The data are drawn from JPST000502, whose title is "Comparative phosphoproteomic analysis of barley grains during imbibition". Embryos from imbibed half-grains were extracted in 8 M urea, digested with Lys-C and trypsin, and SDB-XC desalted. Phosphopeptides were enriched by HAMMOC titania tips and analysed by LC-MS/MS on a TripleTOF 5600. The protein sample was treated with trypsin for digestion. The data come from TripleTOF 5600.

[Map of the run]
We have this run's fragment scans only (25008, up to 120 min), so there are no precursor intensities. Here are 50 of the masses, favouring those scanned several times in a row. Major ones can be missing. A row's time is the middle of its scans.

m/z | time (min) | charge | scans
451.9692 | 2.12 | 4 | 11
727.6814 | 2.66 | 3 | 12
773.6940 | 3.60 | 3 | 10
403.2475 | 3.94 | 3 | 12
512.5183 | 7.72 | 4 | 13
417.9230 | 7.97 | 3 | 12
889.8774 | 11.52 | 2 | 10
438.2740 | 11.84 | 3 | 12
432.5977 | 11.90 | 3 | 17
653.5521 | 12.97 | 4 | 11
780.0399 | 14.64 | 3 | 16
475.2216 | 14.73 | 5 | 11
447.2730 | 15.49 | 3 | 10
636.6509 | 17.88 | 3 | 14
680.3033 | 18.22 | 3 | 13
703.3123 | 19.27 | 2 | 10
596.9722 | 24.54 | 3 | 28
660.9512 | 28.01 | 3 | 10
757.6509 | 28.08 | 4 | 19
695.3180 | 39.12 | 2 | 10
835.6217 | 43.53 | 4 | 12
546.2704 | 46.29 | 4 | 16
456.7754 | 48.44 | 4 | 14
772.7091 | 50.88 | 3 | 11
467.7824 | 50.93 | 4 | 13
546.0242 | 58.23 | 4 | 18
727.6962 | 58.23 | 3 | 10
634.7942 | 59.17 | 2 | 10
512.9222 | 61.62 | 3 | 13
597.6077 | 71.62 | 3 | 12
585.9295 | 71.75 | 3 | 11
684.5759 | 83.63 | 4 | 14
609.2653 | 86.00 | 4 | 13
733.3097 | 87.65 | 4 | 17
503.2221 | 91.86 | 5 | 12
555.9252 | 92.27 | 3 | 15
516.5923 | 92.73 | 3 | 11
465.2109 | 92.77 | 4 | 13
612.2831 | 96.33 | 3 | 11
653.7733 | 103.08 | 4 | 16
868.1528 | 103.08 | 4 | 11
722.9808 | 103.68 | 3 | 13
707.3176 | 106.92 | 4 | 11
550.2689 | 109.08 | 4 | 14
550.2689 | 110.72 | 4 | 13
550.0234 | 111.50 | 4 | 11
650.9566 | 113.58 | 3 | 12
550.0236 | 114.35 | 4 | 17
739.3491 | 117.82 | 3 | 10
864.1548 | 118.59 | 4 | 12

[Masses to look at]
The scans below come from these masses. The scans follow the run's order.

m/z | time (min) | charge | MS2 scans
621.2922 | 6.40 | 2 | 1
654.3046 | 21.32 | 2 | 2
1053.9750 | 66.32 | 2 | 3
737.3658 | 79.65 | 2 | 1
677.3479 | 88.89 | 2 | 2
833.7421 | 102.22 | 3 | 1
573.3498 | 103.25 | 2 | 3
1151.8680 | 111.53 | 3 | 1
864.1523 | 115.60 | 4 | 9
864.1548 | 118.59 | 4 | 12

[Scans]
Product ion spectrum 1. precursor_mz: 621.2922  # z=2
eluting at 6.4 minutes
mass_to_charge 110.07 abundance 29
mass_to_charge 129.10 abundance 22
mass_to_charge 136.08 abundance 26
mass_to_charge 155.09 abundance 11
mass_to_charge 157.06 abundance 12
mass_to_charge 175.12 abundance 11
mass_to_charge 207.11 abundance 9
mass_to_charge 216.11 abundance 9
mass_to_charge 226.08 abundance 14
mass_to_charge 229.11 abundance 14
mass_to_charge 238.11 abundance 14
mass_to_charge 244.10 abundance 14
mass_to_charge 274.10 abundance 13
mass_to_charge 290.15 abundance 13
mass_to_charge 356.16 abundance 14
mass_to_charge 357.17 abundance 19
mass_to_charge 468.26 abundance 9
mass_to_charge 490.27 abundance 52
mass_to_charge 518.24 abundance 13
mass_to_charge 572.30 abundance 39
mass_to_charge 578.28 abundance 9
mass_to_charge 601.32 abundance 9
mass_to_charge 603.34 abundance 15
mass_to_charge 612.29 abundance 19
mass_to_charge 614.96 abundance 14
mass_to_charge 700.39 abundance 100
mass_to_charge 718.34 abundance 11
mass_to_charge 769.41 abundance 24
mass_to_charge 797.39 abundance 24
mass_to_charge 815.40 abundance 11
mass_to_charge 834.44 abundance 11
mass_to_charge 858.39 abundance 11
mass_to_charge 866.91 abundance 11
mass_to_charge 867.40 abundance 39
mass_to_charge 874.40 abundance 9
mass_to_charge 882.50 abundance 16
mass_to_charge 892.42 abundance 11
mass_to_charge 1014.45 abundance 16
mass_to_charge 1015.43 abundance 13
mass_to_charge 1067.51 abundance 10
Candidates:
#1 SSSLS(+79.97)PITVDR | 99%
Explained peaks:
m/z 700.39: y6
m/z 490.27: y4
m/z 867.40: y7
m/z 572.30: prec-H3PO4²⁺
m/z 769.41: y7-H3PO4
m/z 612.29: prec-H2O²⁺
m/z 357.17: b4-H2O
m/z 882.50: y8-H3PO4
m/z 603.34: y5
m/z 290.15: y2
m/z 157.06: b2-H2O
m/z 175.12: y1
m/z 1067.51: y9

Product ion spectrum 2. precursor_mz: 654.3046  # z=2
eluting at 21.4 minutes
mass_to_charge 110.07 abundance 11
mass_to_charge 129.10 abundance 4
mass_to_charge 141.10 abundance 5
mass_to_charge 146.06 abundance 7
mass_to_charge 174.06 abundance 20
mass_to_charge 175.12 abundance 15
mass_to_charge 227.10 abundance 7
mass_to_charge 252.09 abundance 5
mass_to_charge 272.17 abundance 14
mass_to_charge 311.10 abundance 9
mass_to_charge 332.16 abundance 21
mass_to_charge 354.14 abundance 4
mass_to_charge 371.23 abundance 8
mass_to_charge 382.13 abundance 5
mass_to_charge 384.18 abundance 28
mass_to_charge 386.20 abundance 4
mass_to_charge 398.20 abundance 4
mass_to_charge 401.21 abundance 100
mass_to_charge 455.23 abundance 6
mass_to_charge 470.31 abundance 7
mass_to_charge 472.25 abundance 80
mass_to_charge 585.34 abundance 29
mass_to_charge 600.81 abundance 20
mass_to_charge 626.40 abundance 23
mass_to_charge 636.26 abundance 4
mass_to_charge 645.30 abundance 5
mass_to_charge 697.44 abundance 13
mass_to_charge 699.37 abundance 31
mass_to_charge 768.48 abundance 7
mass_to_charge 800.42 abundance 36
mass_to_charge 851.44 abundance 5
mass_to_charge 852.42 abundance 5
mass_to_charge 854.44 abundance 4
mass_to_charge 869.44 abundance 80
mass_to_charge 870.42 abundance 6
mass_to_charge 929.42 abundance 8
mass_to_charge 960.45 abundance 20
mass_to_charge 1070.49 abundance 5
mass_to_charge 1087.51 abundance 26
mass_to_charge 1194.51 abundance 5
Candidates:
#1 (+42.01)-ASS(+79.97)GDAAGVVVPR | 55%
#2 (+42.01)-AS(+79.97)SGDAAGVVVPR | 35%
Explained peaks for the first candidate:
m/z 626.40: y6
m/z 175.12: y1
m/z 272.17: y2
m/z 697.44: y7
m/z 371.23: y3
m/z 470.31: y4
m/z 768.48: y8
m/z 645.30: prec-H2O²⁺

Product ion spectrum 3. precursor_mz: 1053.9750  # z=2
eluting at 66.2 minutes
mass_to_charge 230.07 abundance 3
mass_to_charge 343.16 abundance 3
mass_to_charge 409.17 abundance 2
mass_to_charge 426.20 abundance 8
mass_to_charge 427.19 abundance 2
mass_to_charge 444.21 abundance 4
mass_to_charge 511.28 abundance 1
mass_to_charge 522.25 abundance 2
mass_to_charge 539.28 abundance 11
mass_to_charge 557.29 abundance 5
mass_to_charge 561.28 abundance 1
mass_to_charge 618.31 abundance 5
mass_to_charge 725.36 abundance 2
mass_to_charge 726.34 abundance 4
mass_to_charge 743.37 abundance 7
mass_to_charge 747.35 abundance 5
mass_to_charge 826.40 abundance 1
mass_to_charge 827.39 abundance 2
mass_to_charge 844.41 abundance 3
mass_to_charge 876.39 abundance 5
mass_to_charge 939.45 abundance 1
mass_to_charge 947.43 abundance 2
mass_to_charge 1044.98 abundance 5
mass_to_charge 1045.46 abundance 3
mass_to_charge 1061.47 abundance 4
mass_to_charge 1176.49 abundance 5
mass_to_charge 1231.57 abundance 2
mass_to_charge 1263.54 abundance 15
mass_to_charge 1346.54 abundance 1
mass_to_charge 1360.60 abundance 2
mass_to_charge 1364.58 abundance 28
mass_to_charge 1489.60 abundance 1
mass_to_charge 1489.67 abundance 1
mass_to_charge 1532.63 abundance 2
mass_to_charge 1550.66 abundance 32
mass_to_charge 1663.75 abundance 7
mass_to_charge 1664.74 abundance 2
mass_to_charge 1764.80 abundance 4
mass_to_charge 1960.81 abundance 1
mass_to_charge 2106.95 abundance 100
Candidates:
#1 DNLTLWTSDNAEEGGDEIK | 99%
Explained peaks:
m/z 2106.95: prec
m/z 1550.66: y14
m/z 1364.58: y13
m/z 1263.54: y12
m/z 539.28: b5-H2O
m/z 426.20: b4-H2O
m/z 743.37: b6
m/z 1663.75: y15
m/z 1044.98: prec-H2O²⁺
m/z 876.39: y8
m/z 747.35: y7
m/z 1176.49: y11
m/z 618.31: y6
m/z 557.29: b5
m/z 726.34: b6-NH3
m/z 1764.80: y16
m/z 1061.47: y10
m/z 444.21: b4
m/z 844.41: b7
m/z 1045.46: prec-NH3²⁺
m/z 343.16: b3
m/z 230.07: b2
m/z 1231.57: b11
m/z 947.43: y9
m/z 725.36: b6-H2O
m/z 1360.60: b12
m/z 1532.63: y14-H2O
m/z 827.39: b7-NH3
m/z 427.19: b4-NH3
m/z 1960.81: b18
m/z 826.40: b7-H2O
m/z 561.28: y5
m/z 939.45: y17²⁺
m/z 1489.67: b13

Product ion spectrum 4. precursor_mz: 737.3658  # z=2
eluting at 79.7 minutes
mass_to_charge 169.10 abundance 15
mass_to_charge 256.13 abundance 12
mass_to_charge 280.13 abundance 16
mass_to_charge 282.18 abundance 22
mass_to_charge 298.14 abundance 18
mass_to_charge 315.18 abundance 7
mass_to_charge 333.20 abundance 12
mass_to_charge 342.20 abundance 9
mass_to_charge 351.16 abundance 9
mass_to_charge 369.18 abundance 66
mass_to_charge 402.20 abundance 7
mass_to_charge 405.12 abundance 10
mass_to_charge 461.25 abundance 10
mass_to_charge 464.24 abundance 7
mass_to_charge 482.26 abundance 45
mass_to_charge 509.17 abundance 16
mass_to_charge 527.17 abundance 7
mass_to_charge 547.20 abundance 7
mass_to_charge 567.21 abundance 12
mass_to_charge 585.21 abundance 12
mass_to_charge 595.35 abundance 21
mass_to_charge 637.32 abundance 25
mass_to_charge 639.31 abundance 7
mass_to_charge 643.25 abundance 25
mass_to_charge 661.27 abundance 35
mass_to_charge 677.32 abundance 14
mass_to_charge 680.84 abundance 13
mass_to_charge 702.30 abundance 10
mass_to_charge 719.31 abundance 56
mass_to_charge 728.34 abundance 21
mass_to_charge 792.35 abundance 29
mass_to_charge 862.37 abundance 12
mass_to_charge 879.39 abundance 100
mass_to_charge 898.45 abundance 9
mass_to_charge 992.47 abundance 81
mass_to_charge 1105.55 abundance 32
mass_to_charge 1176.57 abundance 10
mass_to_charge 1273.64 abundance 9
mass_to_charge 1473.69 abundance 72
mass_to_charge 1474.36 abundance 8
Candidates:
#1 (+42.01)-ASPALISDTDQWK | 99%
Explained peaks:
m/z 879.39: y7
m/z 992.47: y8
m/z 369.18: b4
m/z 482.26: b5
m/z 1105.55: y9
m/z 792.35: y6
m/z 637.32: y11²⁺
m/z 595.35: b6
m/z 298.14: b3
m/z 280.13: b3-H2O
m/z 169.10: internal-PA
m/z 677.32: y5
m/z 680.84: y12²⁺
m/z 333.20: y2
m/z 256.13: internal-SPA
m/z 862.37: y7-NH3
m/z 1176.57: y10
m/z 461.25: y3
m/z 351.16: b4-H2O
m/z 898.45: b9
m/z 1273.64: y11
m/z 464.24: b5-H2O

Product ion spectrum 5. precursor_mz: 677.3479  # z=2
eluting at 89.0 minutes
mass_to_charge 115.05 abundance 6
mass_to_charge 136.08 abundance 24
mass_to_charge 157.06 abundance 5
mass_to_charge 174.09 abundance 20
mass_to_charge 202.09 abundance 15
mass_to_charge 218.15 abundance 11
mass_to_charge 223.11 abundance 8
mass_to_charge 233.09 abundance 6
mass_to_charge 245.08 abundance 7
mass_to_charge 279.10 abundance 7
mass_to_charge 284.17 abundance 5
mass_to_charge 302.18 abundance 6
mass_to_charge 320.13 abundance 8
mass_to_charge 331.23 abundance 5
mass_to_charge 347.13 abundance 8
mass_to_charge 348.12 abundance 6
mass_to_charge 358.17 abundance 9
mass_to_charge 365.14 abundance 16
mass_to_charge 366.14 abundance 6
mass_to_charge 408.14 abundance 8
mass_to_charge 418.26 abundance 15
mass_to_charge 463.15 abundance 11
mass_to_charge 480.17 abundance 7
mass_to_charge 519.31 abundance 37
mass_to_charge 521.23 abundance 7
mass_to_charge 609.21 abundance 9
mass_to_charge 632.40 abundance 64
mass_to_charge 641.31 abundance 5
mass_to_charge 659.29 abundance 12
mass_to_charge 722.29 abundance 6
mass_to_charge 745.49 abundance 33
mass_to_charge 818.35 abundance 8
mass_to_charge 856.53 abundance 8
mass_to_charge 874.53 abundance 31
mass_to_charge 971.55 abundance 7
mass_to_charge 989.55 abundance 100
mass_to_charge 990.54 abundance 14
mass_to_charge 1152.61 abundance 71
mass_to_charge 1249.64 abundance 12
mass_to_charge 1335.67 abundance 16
Candidates:
#1 NSYDEILTSLAK | 99%
Explained peaks:
m/z 989.55: y9
m/z 1152.61: y10
m/z 632.40: y6
m/z 519.31: y5
m/z 745.49: y7
m/z 874.53: y8
m/z 136.08: imm(Y)
m/z 174.09: a2
m/z 365.14: b3
m/z 202.09: b2
m/z 418.26: y4
m/z 218.15: y2
m/z 463.15: b4-NH3
m/z 609.21: b5
m/z 347.13: b3-H2O
m/z 408.14: internal-YDE
m/z 818.35: b7-NH3
m/z 245.08: internal-DE
m/z 521.23: internal-YDEI
m/z 971.55: y9-H2O
m/z 480.17: b4
m/z 722.29: b6
m/z 348.12: b3-NH3
m/z 331.23: y3

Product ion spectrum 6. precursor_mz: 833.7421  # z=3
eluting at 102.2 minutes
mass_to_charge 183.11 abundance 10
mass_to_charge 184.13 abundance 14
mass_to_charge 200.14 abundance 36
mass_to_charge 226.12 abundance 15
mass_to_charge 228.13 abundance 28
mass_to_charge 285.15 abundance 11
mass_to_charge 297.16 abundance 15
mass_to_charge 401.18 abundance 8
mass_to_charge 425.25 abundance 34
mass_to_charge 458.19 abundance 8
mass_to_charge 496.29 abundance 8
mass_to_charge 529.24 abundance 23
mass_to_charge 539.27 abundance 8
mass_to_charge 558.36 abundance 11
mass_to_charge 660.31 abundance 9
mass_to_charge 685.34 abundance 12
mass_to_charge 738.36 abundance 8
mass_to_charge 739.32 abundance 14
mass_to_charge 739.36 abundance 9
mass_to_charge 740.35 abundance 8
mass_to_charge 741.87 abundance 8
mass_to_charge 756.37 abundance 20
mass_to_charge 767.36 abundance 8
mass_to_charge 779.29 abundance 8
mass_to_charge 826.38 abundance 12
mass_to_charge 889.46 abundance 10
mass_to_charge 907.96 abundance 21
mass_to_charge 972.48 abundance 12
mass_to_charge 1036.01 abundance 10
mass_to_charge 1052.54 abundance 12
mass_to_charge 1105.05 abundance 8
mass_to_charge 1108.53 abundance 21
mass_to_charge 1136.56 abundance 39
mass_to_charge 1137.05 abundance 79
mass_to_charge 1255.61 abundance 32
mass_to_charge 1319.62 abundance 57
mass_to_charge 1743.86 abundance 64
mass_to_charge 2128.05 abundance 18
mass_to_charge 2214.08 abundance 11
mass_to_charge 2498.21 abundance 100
Candidates:
#1 NLGSGQQAPQAKPDAM(+15.99)TDDQVALK | 90%
Explained peaks:
m/z 1743.86: y16
m/z 1319.62: y12
m/z 1136.56: y22²⁺
m/z 200.14: a2
m/z 425.25: internal-PQAK
m/z 1255.61: y12-CH4SO
m/z 228.13: b2
m/z 907.96: y17²⁺
m/z 756.37: b8
m/z 2128.05: y20
m/z 685.34: b7
m/z 558.36: y5
m/z 285.15: b3
m/z 889.46: y8
m/z 1036.01: y19²⁺
m/z 660.31: y12²⁺
m/z 458.19: internal-DDQV
m/z 738.36: b8-H2O
m/z 539.27: b6-H2O

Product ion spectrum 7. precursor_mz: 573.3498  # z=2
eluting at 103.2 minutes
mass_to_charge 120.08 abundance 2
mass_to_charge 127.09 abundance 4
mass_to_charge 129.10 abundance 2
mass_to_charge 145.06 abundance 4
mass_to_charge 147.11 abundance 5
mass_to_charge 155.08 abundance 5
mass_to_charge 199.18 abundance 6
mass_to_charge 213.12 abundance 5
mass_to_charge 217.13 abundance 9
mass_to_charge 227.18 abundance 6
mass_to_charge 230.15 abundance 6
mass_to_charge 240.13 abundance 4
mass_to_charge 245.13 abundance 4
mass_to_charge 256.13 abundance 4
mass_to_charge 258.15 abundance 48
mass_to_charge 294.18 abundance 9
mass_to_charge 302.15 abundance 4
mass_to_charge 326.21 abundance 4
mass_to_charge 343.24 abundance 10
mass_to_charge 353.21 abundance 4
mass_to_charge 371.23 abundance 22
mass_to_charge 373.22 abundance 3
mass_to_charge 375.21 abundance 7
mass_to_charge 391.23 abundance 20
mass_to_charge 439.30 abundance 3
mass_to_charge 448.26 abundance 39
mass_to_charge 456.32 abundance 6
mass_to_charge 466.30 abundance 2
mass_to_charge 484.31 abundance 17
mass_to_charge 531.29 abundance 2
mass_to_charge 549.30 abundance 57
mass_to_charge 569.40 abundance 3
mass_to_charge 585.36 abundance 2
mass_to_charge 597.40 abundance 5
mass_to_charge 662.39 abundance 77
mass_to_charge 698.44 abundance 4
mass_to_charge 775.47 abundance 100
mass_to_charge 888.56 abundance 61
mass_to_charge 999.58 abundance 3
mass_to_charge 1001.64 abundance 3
Candidates:
#1 SGLLLITGPFK | 99%
Explained peaks:
m/z 775.47: y7
m/z 662.39: y6
m/z 888.56: y8
m/z 549.30: y5
m/z 258.15: b3
m/z 448.26: y4
m/z 371.23: b4
m/z 391.23: y3
m/z 484.31: b5
m/z 343.24: a4
m/z 217.13: internal-PF-CO
m/z 294.18: y2
m/z 199.18: internal-LL-CO
m/z 230.15: a3
m/z 456.32: a5
m/z 227.18: internal-LL
m/z 155.08: internal-GP
m/z 147.11: y1
m/z 597.40: b6
m/z 145.06: b2
m/z 698.44: b7
m/z 127.09: internal-GP-CO
m/z 302.15: internal-GPF
m/z 240.13: b3-H2O
m/z 245.13: internal-PF
m/z 256.13: internal-TGP
m/z 373.22: y3-H2O
m/z 1001.64: y9
m/z 569.40: a6
m/z 999.58: b10
m/z 466.30: b5-H2O
m/z 129.10: y1-H2O
m/z 531.29: y5-H2O
m/z 120.08: imm(F)

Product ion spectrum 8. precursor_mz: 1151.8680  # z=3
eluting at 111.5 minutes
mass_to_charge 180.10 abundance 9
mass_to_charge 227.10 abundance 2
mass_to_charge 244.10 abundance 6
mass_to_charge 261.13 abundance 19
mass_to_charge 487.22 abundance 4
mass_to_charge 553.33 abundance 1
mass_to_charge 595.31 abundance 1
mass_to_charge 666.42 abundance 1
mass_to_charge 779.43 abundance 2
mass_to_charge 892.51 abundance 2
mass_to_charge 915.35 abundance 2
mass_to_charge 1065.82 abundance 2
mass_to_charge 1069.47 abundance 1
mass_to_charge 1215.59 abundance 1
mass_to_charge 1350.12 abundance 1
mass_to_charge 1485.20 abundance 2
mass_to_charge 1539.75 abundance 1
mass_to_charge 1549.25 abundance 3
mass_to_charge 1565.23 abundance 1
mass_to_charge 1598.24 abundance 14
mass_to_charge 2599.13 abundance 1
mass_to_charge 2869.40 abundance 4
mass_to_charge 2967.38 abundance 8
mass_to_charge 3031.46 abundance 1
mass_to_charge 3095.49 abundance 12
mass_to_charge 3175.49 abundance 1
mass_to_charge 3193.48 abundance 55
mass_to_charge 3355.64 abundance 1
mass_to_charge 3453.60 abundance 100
Candidates:
#1 LM(+15.99)PEPTAVALLYAQQQQQLM(+15.99)HDNMGS(+79.97)GIEK | 55%
Explained peaks:
m/z 3453.60: prec
m/z 3193.48: y28
m/z 261.13: b2
m/z 3095.49: y28-H3PO4
m/z 2967.38: y26
m/z 2869.40: y26-H3PO4
m/z 487.22: b4
m/z 227.10: internal-PE
m/z 915.35: y8
m/z 3175.49: y28-H2O
m/z 2599.13: y22
m/z 1215.59: y21-H3PO4²⁺
m/z 1069.47: y10-H3PO4
m/z 553.33: internal-PTAVAL
m/z 595.31: internal-PEPTAV

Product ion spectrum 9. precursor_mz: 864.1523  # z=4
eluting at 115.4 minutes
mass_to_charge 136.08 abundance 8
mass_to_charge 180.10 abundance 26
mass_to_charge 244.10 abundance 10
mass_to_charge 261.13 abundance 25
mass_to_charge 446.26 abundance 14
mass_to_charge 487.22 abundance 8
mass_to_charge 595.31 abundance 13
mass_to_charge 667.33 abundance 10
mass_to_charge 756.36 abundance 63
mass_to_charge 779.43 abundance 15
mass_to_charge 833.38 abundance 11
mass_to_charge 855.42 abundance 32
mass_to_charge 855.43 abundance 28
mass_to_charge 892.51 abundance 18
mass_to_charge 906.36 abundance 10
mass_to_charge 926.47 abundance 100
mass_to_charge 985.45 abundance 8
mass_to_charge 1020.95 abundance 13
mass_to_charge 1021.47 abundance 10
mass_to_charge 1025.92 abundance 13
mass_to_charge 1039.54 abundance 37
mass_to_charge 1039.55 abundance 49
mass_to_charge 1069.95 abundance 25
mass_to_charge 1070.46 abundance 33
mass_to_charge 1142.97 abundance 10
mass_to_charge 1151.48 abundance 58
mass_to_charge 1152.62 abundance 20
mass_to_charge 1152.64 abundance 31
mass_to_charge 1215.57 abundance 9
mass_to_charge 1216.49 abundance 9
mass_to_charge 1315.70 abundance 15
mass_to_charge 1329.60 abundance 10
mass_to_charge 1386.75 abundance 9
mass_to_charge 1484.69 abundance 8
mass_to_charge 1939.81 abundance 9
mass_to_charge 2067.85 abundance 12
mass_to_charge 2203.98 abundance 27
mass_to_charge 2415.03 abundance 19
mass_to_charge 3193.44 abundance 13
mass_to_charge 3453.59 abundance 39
Candidates:
#1 LM(+15.99)PEPTAVALLYAQQQQQLMHDNM(+15.99)GS(+79.97)GIEK | 95%
Explained peaks:
m/z 926.47: b9
m/z 756.36: b7
m/z 1151.48: y19²⁺
m/z 1039.55: b10
m/z 3453.59: prec
m/z 1152.64: b11
m/z 855.43: b8
m/z 2203.98: y19-H3PO4
m/z 1069.95: y18²⁺
m/z 261.13: b2
m/z 2415.03: y20
m/z 1315.70: b12
m/z 446.26: y4
m/z 3193.44: y28
m/z 1020.95: y18-H3PO4²⁺
m/z 595.31: internal-PEPTAV
m/z 1025.92: y17-NH3²⁺
m/z 2067.85: y17
m/z 833.38: y8-H3PO4
m/z 1142.97: y19-NH3²⁺
m/z 906.36: y15²⁺
m/z 1329.60: y12-H3PO4
m/z 1216.49: y11-H3PO4
m/z 1939.81: y16
m/z 1386.75: b13
m/z 1215.57: y21-H3PO4²⁺
m/z 136.08: imm(Y)
m/z 487.22: b4
m/z 985.45: y17-H3PO4²⁺

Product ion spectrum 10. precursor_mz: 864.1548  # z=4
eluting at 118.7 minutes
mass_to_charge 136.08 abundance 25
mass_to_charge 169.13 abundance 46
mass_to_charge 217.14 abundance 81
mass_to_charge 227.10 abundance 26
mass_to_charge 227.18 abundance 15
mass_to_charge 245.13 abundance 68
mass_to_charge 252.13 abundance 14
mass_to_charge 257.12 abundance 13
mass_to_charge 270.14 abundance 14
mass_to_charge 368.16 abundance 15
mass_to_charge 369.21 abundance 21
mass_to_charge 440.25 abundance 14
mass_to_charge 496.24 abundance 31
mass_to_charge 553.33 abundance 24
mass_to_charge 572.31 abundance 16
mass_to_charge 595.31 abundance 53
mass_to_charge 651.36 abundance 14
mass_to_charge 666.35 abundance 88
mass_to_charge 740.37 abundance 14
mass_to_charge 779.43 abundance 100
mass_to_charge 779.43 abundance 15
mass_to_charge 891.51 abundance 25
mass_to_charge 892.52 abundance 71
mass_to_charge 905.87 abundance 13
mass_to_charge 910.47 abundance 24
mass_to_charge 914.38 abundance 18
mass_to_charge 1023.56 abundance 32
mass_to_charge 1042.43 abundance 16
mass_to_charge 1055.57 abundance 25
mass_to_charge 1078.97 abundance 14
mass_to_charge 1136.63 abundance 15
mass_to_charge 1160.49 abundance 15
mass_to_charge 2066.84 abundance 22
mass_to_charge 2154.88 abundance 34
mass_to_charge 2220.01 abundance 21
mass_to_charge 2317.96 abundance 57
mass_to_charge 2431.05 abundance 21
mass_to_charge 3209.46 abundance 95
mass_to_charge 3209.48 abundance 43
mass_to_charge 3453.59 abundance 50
Candidates:
#1 LMPEPTAVALLYAQQQQQLM(+15.99)HDNM(+15.99)GS(+79.97)GIEK | 90%
Explained peaks:
m/z 3209.46: y28
m/z 217.14: a2
m/z 245.13: b2
m/z 2317.96: y19
m/z 595.31: internal-PEPTAV
m/z 3453.59: prec
m/z 3209.48: b29-H3PO4
m/z 2154.88: y18
m/z 1023.56: b10
m/z 227.10: internal-PE
m/z 136.08: imm(Y)
m/z 910.47: b9
m/z 553.33: internal-PTAVAL
m/z 2066.84: y17-NH3
m/z 2220.01: y19-H3PO4
m/z 2431.05: y20
m/z 369.21: internal-PTAV
m/z 914.38: y15²⁺
m/z 1042.43: y17²⁺
m/z 572.31: y6-H3PO4
m/z 1136.63: b11
m/z 227.18: internal-LL
m/z 440.25: internal-PTAVA
m/z 740.37: b7
m/z 270.14: internal-PTA
m/z 905.87: y15-NH3²⁺
m/z 257.12: internal-QQ

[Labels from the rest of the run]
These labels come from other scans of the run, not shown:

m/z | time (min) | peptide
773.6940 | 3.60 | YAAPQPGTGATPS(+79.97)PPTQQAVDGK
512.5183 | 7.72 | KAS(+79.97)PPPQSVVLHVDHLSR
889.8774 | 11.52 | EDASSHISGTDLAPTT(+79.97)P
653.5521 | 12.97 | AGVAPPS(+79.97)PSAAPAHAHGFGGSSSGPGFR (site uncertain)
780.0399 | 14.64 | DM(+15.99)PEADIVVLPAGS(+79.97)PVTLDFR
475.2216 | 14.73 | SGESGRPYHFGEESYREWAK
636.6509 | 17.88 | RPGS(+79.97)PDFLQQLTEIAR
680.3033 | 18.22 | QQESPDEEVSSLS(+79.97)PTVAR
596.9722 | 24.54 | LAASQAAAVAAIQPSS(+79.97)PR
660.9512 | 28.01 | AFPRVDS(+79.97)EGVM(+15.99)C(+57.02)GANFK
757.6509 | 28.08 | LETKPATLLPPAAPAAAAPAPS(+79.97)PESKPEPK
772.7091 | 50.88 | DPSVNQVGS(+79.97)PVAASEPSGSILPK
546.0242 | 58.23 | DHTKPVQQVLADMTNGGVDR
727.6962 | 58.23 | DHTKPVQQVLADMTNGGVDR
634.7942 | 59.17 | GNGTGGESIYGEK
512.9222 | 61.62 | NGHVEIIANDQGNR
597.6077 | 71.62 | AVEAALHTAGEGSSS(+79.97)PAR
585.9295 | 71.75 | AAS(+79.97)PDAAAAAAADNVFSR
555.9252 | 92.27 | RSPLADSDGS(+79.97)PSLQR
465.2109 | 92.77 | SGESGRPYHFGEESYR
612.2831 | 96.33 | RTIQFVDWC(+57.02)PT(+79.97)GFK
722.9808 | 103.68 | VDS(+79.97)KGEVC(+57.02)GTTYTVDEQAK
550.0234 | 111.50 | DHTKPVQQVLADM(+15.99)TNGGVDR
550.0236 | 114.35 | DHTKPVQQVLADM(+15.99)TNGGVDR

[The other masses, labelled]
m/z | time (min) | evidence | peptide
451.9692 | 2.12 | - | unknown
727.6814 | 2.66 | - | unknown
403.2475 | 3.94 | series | likely a PEG-type polymer or detergent, one of a series 44.026 Da apart in neutral mass
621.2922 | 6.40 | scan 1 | SSSLS(+79.97)PITVDR
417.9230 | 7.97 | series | likely a PEG-type polymer or detergent, one of a series 44.026 Da apart in neutral mass
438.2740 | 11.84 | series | likely a PEG-type polymer or detergent, one of a series 44.026 Da apart in neutral mass
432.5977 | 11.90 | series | likely a PEG-type polymer or detergent, one of a series 44.026 Da apart in neutral mass
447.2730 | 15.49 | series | likely a PEG-type polymer or detergent, one of a series 44.026 Da apart in neutral mass
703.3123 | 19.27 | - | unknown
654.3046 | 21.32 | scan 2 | (+42.01)-ASS(+79.97)GDAAGVVVPR (site uncertain)
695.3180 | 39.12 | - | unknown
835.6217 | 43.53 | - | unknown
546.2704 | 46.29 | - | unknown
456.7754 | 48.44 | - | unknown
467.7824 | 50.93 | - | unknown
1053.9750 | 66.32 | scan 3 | DNLTLWTSDNAEEGGDEIK
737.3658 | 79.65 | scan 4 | (+42.01)-ASPALISDTDQWK
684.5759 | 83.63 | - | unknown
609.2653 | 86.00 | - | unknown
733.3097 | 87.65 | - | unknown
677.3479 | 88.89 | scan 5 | NSYDEILTSLAK
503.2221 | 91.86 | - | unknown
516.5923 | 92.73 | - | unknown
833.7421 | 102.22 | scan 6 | NLGSGQQAPQAKPDAM(+15.99)TDDQVALK
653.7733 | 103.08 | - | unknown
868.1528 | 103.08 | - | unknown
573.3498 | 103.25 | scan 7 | SGLLLITGPFK
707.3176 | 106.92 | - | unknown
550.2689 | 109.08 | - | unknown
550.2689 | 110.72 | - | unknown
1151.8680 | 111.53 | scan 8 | LM(+15.99)PEPTAVALLYAQQQQQLM(+15.99)HDNMGS(+79.97)GIEK (uncertain)
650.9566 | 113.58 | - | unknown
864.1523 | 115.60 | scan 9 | LM(+15.99)PEPTAVALLYAQQQQQLMHDNM(+15.99)GS(+79.97)GIEK
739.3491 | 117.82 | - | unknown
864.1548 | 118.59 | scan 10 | LMPEPTAVALLYAQQQQQLM(+15.99)HDNM(+15.99)GS(+79.97)GIEK